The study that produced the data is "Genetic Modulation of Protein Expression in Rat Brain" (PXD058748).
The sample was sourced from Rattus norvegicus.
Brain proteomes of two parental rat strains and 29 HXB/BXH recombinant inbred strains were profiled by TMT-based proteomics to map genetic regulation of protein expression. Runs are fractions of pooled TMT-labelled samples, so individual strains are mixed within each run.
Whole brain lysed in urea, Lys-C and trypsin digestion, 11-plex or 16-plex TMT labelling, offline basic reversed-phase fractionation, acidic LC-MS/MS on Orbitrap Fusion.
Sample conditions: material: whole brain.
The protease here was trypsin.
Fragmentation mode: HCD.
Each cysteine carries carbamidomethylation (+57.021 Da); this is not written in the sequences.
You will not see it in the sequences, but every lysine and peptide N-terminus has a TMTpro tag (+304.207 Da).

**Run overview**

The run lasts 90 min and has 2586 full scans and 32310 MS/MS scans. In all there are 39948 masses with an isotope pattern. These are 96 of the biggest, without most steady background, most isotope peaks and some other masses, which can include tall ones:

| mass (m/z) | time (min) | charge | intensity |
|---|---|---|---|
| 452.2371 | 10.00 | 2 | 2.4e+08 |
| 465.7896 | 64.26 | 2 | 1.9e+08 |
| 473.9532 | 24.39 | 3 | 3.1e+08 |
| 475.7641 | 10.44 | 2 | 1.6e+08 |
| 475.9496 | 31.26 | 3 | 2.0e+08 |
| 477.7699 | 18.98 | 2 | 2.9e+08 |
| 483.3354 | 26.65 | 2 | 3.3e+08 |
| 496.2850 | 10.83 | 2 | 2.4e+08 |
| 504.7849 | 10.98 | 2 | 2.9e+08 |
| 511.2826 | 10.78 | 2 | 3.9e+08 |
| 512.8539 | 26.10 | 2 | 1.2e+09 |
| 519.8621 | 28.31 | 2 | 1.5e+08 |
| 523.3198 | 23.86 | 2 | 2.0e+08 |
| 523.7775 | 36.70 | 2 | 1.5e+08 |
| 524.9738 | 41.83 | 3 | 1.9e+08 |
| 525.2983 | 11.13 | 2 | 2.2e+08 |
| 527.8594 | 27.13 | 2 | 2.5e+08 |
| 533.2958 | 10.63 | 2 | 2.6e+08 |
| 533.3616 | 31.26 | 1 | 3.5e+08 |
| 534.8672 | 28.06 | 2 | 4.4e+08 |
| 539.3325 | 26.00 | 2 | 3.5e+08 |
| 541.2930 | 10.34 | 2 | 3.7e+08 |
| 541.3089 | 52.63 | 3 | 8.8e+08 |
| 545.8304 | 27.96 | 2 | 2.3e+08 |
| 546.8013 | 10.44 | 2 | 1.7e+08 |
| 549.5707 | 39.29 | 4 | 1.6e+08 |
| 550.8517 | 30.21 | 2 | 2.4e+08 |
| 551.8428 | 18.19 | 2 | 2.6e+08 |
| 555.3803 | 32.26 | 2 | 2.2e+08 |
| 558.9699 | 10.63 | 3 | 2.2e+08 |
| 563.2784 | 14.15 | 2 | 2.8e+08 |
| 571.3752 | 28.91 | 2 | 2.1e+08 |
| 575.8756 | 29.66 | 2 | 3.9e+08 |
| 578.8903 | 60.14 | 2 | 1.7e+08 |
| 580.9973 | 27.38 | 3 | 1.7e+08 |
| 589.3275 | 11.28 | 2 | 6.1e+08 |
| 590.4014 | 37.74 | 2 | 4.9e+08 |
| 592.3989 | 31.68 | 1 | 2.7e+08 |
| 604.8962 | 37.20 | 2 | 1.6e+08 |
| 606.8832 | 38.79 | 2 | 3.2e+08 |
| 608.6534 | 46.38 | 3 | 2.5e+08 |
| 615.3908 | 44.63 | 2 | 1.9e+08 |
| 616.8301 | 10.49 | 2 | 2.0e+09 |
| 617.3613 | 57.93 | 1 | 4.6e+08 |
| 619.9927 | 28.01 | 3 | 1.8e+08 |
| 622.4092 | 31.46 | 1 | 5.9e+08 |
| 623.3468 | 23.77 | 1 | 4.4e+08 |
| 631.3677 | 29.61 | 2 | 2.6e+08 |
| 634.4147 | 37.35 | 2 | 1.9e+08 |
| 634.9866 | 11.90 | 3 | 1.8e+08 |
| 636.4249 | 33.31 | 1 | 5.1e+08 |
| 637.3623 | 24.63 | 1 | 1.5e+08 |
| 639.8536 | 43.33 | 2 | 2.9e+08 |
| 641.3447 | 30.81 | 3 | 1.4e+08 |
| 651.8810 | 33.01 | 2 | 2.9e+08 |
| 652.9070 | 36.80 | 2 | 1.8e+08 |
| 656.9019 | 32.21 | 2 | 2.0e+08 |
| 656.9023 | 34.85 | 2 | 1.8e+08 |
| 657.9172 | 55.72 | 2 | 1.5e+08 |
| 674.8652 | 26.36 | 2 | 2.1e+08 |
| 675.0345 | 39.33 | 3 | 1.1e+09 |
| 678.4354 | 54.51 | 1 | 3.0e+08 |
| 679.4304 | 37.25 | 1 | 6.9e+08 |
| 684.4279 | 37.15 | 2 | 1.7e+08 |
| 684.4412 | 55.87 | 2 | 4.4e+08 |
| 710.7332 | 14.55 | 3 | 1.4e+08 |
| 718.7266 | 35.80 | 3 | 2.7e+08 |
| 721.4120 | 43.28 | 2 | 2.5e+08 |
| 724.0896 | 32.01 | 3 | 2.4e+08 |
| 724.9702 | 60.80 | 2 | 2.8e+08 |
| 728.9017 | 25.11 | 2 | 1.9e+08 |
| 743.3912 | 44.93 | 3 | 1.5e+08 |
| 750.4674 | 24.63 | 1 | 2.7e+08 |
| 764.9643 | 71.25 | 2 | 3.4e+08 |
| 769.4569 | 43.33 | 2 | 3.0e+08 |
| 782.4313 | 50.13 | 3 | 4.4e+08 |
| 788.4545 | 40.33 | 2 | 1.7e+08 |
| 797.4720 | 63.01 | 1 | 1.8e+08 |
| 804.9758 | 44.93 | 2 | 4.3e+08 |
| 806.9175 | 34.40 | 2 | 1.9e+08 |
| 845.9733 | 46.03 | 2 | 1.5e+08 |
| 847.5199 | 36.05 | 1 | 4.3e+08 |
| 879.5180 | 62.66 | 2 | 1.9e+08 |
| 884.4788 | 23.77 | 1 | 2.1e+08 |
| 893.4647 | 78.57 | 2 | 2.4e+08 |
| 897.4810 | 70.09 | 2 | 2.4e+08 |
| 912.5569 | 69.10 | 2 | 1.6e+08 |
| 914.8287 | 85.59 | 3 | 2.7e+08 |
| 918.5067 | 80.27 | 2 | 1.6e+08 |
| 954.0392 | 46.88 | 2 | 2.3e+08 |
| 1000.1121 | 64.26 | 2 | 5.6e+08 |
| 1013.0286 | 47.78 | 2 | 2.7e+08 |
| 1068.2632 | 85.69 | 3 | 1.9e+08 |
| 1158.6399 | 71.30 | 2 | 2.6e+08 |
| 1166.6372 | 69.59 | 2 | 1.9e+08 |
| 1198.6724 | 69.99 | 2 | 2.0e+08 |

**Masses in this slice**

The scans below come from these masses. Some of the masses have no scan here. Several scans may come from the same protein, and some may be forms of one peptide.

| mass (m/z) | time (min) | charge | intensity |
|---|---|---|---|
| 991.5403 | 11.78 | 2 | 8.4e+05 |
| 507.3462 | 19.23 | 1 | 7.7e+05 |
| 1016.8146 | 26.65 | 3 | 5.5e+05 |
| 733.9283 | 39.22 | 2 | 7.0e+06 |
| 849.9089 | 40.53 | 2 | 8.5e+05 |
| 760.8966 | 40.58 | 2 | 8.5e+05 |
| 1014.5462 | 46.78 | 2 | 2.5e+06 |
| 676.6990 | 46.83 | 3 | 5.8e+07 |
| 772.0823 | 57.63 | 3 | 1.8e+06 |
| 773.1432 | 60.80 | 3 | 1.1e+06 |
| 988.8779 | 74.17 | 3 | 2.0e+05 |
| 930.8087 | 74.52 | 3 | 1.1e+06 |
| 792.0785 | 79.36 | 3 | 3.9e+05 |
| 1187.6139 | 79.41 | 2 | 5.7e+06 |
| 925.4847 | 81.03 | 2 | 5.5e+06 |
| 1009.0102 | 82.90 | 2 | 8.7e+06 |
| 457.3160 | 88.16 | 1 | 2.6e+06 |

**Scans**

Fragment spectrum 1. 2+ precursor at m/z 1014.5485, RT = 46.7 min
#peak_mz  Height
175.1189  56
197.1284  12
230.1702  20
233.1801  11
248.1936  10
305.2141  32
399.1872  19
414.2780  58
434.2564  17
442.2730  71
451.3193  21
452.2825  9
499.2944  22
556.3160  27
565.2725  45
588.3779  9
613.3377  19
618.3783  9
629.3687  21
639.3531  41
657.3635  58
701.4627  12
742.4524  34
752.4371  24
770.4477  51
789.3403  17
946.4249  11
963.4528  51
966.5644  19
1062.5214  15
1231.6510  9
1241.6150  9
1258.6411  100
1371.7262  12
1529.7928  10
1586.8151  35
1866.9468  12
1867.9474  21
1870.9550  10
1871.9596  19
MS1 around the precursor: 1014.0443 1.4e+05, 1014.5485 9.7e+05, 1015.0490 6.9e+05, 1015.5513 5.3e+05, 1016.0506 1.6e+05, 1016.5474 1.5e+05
Candidates, best first: {"HGGTIPVVPTAEFQDR": 0.99}
Peak assignments: y1 at 175.1189; internal-PV at 197.1284; cleaved tag at 305.2141; internal-PTAE at 399.1872; a1 at 414.2780; b1 at 442.2730; b2 at 499.2944; b3 at 556.3160; y4 at 565.2725; a4 at 629.3687; b4-H2O at 639.3531; b4 at 657.3635; a5 at 742.4524; b5-H2O at 752.4371; b5 at 770.4477; y8-NH3 at 946.4249; y8 at 963.4528; b7 at 966.5644; y9 at 1062.5214; y11-NH3 at 1241.6150; y11 at 1258.6411; y12 at 1371.7262; y14 at 1529.7928; y15 at 1586.8151

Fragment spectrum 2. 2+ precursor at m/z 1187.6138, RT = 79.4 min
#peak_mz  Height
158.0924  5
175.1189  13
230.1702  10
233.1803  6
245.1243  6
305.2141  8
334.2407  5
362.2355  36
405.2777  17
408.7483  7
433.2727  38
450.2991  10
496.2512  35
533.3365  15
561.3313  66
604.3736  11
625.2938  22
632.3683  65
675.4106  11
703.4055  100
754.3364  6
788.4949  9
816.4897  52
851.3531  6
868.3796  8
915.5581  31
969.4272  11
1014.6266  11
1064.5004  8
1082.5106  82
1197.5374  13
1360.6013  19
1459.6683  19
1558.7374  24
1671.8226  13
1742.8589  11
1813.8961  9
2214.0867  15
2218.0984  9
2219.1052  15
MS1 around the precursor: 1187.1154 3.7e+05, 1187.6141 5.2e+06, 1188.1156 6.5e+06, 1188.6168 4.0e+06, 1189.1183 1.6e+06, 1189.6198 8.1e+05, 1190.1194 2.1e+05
Candidates, best first: {"GAQAAIVVYDITNEESFSR": 0.99}
Peak assignments: y1-NH3 at 158.0924; y1 at 175.1189; y2-NH3 at 245.1243; cleaved tag at 305.2141; a1 at 334.2407; b1 at 362.2355; a2 at 405.2777; b2 at 433.2727; y4 at 496.2512; a3 at 533.3365; b3 at 561.3313; a4 at 604.3736; y5 at 625.2938; b4 at 632.3683; a5 at 675.4106; b5 at 703.4055; y6 at 754.3364; a6 at 788.4949; b6 at 816.4897; y7-NH3 at 851.3531; y7 at 868.3796; b7 at 915.5581; y8 at 969.4272; b8 at 1014.6266; y9-H2O at 1064.5004; y9 at 1082.5106; y10 at 1197.5374; y11 at 1360.6013; y12 at 1459.6683; y13 at 1558.7374; y14 at 1671.8226; y15 at 1742.8589; y16 at 1813.8961

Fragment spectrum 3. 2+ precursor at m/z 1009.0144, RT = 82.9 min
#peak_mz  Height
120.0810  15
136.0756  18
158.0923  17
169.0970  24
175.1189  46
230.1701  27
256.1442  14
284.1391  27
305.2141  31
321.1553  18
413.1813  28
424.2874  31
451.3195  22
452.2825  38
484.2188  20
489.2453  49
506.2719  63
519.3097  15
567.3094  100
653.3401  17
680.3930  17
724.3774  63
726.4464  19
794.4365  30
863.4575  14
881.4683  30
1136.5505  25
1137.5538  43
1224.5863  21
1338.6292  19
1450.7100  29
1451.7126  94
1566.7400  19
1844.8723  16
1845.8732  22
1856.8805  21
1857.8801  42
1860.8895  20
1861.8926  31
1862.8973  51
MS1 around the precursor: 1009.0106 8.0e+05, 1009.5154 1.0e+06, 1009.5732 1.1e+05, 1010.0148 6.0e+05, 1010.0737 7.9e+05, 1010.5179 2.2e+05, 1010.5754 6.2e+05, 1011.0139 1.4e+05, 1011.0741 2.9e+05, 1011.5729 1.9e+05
Candidates, best first: {"FDLNSPWEAFPAYR": 0.99}
Peak assignments: immonium F at 120.0810; immonium Y at 136.0756; y1-NH3 at 158.0923; internal-PA at 169.0970; y1 at 175.1189; internal-PW-CO at 256.1442; internal-PW at 284.1391; cleaved tag at 305.2141; y2-NH3 at 321.1553; internal-PWE at 413.1813; a1 at 424.2874; b1 at 452.2825; internal-PWEA at 484.2188; y4-NH3 at 489.2453; y4 at 506.2719; b2 at 567.3094; y5 at 653.3401; b3 at 680.3930; y6 at 724.3774; b4 at 794.4365; b5-H2O at 863.4575; b5 at 881.4683; y9 at 1136.5505; y12 at 1450.7100

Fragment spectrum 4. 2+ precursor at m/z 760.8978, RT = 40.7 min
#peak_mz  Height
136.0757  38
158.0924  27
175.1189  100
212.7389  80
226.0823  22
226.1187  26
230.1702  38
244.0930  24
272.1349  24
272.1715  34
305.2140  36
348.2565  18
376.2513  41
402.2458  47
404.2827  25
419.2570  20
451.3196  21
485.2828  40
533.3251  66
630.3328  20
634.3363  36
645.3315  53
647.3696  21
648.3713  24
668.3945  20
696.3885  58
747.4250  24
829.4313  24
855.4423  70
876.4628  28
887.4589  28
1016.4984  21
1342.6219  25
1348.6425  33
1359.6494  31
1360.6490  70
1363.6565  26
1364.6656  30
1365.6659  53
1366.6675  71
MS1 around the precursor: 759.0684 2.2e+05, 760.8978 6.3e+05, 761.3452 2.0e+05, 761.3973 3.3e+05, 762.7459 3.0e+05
Candidates, best first: {"AEELENELNR": 0.99}
Peak assignments: y1-NH3 at 158.0924; y1 at 175.1189; y2-NH3 at 272.1349; cleaved tag at 305.2140; a1 at 348.2565; b1 at 376.2513; y3 at 402.2458; b3 at 634.3363; y5 at 645.3315; b4 at 747.4250; b5 at 876.4628; y7 at 887.4589; y8 at 1016.4984

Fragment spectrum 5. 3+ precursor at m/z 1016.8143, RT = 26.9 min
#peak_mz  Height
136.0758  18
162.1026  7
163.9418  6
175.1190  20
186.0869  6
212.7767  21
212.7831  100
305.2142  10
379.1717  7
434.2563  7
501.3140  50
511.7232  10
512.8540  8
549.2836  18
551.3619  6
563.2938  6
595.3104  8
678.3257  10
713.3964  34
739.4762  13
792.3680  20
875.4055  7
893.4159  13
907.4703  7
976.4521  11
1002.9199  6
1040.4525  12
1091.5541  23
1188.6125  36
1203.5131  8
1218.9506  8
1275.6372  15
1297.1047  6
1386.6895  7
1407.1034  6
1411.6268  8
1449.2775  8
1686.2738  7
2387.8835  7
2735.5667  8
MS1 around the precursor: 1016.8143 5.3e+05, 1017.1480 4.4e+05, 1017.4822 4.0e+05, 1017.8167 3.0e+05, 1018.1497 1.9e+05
Candidates, best first: {"EDENTM(+15.99)YSGQAVQSPPSGHPDVQVR": 0.99}
Peak assignments: immonium Y at 136.0758; y1 at 175.1190; internal-GQ at 186.0869; cleaved tag at 305.2142; internal-PSGH at 379.1717; b1 at 434.2563; y4 at 501.3140; b2 at 549.2836; b3 at 678.3257; y6 at 713.3964; b4 at 792.3680; b5-H2O at 875.4055; b5 at 893.4159; y8 at 907.4703; b6-CH4SO at 976.4521; b6 at 1040.4525; y10 at 1091.5541; y11 at 1188.6125; b7 at 1203.5131; y12 at 1275.6372; b10-CH4SO at 1411.6268

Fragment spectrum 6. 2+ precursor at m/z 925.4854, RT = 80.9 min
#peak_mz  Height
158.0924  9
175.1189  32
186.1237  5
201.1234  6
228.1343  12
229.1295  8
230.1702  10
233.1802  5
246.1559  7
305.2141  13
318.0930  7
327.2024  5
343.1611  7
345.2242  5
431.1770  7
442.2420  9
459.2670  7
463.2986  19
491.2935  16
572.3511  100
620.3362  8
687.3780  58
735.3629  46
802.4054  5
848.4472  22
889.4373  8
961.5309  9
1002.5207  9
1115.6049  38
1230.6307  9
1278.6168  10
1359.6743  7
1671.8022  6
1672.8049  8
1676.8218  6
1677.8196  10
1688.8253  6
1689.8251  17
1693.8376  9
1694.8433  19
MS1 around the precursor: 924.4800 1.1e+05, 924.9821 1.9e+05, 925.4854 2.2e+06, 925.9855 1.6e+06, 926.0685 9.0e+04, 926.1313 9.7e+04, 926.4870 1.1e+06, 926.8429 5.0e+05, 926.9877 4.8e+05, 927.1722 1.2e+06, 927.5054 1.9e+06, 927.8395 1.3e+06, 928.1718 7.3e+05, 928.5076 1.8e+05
Candidates, best first: {"WEDILSDDINVAR": 0.99}
Peak assignments: y1-NH3 at 158.0924; y1 at 175.1189; internal-LS at 201.1234; internal-IN at 228.1343; y2-NH3 at 229.1295; y2 at 246.1559; cleaved tag at 305.2141; internal-SDD at 318.0930; internal-INV at 327.2024; internal-DIN at 343.1611; y3 at 345.2242; internal-LSDD at 431.1770; y4-NH3 at 442.2420; y4 at 459.2670; a1 at 463.2986; b1 at 491.2935; y5 at 572.3511; b2 at 620.3362; y6 at 687.3780; b3 at 735.3629; y7 at 802.4054; b4 at 848.4472; y8 at 889.4373; b5 at 961.5309; y9 at 1002.5207; y10 at 1115.6049; y11 at 1230.6307; b8 at 1278.6168; y12 at 1359.6743

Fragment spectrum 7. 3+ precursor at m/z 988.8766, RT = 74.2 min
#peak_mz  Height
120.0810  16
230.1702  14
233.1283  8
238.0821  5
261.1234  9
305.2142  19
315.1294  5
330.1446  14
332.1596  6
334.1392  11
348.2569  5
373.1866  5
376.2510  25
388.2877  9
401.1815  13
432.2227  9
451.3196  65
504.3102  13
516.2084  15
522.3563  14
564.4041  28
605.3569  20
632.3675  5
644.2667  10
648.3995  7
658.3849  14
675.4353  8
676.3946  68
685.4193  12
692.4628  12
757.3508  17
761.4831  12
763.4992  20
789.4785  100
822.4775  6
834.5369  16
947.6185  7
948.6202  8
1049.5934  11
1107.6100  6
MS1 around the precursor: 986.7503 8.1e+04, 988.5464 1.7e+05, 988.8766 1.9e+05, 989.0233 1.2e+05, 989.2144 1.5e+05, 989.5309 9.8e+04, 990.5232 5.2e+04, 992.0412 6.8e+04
Candidates, best first: {"AQTALPYAM(+15.99)NSEFSSVLAAQLK": 0.90}
Peak assignments: immonium F at 120.0810; internal-PY-CO at 233.1283; internal-PY at 261.1234; cleaved tag at 305.2142; internal-PYA at 332.1596; a1 at 348.2569; b1 at 376.2510; y1 at 451.3196; b2 at 504.3102; y2 at 564.4041; b3 at 605.3569; a4 at 648.3995; b4-H2O at 658.3849; y3-NH3 at 675.4353; b4 at 676.3946; y3 at 692.4628; a5 at 761.4831; y4 at 763.4992; b5 at 789.4785; y5 at 834.5369; y6 at 947.6185; y6 13C at 948.6202; b7 at 1049.5934

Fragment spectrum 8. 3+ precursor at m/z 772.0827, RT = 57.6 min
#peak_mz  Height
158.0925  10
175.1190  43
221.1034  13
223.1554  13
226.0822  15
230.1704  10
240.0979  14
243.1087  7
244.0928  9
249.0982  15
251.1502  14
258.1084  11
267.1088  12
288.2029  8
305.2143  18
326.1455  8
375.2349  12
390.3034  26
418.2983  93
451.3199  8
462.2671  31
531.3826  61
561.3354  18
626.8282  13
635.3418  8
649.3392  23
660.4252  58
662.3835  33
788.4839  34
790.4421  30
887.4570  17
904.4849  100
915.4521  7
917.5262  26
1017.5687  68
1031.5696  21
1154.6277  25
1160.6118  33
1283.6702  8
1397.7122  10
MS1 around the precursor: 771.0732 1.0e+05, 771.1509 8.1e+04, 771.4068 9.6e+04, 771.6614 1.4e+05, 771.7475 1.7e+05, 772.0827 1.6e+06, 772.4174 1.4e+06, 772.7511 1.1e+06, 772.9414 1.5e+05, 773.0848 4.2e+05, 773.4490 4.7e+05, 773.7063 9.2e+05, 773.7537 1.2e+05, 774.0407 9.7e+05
Candidates, best first: {"ILEQENEHLNQTVSSLR": 0.99}
Peak assignments: y1-NH3 at 158.0925; y1 at 175.1190; internal-HL-CO at 223.1554; internal-EN-H2O at 226.0822; internal-EQ-H2O at 240.0979; internal-NQ at 243.1087; internal-EN at 244.0928; internal-EH-H2O at 249.0982; internal-HL at 251.1502; internal-EQ at 258.1084; internal-EH at 267.1088; y2 at 288.2029; cleaved tag at 305.2143; y3 at 375.2349; a1 at 390.3034; b1 at 418.2983; y4 at 462.2671; b2 at 531.3826; y5 at 561.3354; b8²⁺ at 649.3392; b3 at 660.4252; y6 at 662.3835; b4 at 788.4839; y7 at 790.4421; y8-NH3 at 887.4570; y8 at 904.4849; b5 at 917.5262; y9 at 1017.5687; b6 at 1031.5696; y10 at 1154.6277; b7 at 1160.6118; y11 at 1283.6702; y12 at 1397.7122

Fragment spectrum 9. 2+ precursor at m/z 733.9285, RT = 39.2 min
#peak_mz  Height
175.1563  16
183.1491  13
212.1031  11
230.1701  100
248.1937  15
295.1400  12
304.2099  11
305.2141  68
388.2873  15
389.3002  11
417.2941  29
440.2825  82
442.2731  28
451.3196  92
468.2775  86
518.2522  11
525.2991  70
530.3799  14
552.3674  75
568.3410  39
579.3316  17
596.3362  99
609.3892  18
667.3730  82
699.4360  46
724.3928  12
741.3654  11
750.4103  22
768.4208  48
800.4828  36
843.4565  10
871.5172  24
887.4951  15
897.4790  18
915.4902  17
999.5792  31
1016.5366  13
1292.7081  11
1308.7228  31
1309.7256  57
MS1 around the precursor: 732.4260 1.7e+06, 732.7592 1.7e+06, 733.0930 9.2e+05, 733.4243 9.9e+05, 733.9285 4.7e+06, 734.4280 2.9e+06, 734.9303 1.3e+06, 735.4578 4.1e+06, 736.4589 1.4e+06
Candidates, best first: {"YGAATFTK": 0.99}
Peak assignments: cleaved tag at 305.2141; a1 at 440.2825; y1 at 451.3196; b1 at 468.2775; b2 at 525.2991; y2 at 552.3674; a3 at 568.3410; b3 at 596.3362; b4 at 667.3730; y3 at 699.4360; b5-H2O at 750.4103; b5 at 768.4208; y4 at 800.4828; y5 at 871.5172; a6 at 887.4951; b6-H2O at 897.4790; b6 at 915.4902; y7 at 999.5792; b7 at 1016.5366

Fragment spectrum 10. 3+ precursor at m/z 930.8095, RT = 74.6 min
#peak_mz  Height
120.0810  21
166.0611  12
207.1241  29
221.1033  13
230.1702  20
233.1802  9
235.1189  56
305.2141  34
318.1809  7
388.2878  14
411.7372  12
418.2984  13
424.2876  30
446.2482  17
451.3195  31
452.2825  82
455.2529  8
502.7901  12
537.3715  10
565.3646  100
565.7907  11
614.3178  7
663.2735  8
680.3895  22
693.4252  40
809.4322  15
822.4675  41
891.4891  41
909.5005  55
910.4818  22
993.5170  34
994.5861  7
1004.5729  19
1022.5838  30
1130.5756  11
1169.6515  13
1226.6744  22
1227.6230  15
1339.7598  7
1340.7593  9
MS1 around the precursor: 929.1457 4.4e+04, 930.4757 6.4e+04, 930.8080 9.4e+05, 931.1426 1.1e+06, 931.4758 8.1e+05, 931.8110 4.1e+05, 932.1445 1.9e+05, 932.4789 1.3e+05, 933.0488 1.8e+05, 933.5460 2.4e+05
Candidates, best first: {"FIQESIFGLCPHM(+15.99)TEDNK": 0.99}
Peak assignments: immonium F at 120.0810; internal-PH-CO at 207.1241; internal-PH at 235.1189; cleaved tag at 305.2141; internal-IFG at 318.1809; a1 at 424.2876; y1 at 451.3195; b1 at 452.2825; a2 at 537.3715; b2 at 565.3646; y3 at 680.3895; b3 at 693.4252; y4 at 809.4322; b4 at 822.4675; b5-H2O at 891.4891; b5 at 909.5005; y5 at 910.4818; y6-CH4SO at 993.5170; a6 at 994.5861; b6-H2O at 1004.5729; b6 at 1022.5838; y7-CH4SO at 1130.5756; b7 at 1169.6515; b8 at 1226.6744; y8-CH4SO at 1227.6230; b9 at 1339.7598; b9 13C at 1340.7593

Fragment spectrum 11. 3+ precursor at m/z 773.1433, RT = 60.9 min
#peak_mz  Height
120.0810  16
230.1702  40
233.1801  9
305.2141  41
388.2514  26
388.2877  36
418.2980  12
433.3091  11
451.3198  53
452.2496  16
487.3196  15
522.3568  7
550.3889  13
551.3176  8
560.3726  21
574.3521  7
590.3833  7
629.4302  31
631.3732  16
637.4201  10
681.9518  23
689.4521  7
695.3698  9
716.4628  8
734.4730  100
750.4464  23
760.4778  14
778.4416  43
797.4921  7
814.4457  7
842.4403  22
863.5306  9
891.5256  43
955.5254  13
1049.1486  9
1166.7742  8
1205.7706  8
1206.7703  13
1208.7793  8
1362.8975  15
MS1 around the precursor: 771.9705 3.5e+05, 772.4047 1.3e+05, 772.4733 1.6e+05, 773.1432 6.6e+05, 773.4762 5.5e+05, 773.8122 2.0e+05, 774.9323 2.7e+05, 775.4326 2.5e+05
Candidates, best first: {"M(+15.99)VSGFIPVKPSVK": 0.99}
Peak assignments: immonium F at 120.0810; cleaved tag at 305.2141; y1-H2O at 433.3091; y1 at 451.3198; b1 at 452.2496; b2-CH4SO at 487.3196; y2 at 550.3889; b2 at 551.3176; b3-CH4SO at 574.3521; internal-PVK at 629.4302; b4-CH4SO at 631.3732; y3 at 637.4201; y7²⁺ at 681.9518; b4 at 695.3698; y4-H2O at 716.4628; y4 at 734.4730; b5-CH4SO at 778.4416; a5 at 814.4457; b5 at 842.4403; b6-CH4SO at 891.5256; b6 at 955.5254; y5 at 1166.7742; y7 at 1362.8975

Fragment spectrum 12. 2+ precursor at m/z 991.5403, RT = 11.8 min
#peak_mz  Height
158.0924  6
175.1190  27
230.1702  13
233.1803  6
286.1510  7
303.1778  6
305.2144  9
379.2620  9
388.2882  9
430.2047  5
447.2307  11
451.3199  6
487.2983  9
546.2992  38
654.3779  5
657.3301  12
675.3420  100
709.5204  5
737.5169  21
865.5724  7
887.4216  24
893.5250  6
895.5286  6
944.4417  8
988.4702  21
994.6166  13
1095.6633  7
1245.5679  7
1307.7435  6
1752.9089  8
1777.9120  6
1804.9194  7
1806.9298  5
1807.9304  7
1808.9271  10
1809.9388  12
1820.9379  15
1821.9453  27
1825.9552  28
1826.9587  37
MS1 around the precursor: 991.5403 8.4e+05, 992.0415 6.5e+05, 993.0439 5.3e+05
Candidates, best first: {"KQETPDEVGSQR": 0.99}
Peak assignments: y1-NH3 at 158.0924; y1 at 175.1190; y2-NH3 at 286.1510; y2 at 303.1778; cleaved tag at 305.2144; y4-NH3 at 430.2047; y4 at 447.2307; y5 at 546.2992; b6²⁺ at 654.3779; y6-H2O at 657.3301; y6 at 675.3420; a1 at 709.5204; b1 at 737.5169; b2 at 865.5724; y8 at 887.4216; y9 at 988.4702; b3 at 994.6166; b4 at 1095.6633; y11 at 1245.5679; b6 at 1307.7435

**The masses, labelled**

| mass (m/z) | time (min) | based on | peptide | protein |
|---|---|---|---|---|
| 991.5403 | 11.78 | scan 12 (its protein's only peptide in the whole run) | KQETPDEVGSQR | Prkce (rests on one peptide) |
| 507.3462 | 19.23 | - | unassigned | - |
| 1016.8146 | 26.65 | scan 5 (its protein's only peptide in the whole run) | EDENTM(+15.99)YSGQAVQSPPSGHPDVQVR | Nedd4a (rests on one peptide) |
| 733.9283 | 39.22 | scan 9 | YGAATFTK | A1m |
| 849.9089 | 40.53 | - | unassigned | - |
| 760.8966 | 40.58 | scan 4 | AEELENELNR | Ccdc88a |
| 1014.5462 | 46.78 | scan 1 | HGGTIPVVPTAEFQDR | Glud1 |
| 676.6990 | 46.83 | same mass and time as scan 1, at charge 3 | HGGTIPVVPTAEFQDR | Glud1 |
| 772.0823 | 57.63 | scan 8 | ILEQENEHLNQTVSSLR | Ccdc88a |
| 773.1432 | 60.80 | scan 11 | M(+15.99)VSGFIPVKPSVK | A1m |
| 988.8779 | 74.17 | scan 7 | AQTALPYAM(+15.99)NSEFSSVLAAQLK | Vamp7 |
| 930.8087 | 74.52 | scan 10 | FIQESIFGLCPHM(+15.99)TEDNK | Pdia3 |
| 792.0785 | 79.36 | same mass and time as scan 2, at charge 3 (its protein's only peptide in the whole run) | GAQAAIVVYDITNEESFSR | Rab5a (rests on one peptide) |
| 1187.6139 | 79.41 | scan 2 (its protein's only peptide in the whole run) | GAQAAIVVYDITNEESFSR | Rab5a (rests on one peptide) |
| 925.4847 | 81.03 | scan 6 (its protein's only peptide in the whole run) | WEDILSDDINVAR | Crtac1 (rests on one peptide) |
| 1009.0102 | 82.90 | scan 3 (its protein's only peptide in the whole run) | FDLNSPWEAFPAYR | Ndufs3 (rests on one peptide) |
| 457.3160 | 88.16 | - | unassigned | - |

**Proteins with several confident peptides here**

- Scans 4 and 8: 2 peptides of Coiled coil domain containing 88A (Ccdc88a, A0ABK0LW68). These scans cover residues 555-571 and 627-636 of its 2016 residues.
- Scans 9 and 11: 2 peptides of Alpha-1-macroglobulin (A1m, Q63041). These scans cover residues 1287-1294 and 1409-1421 of its 1500 residues.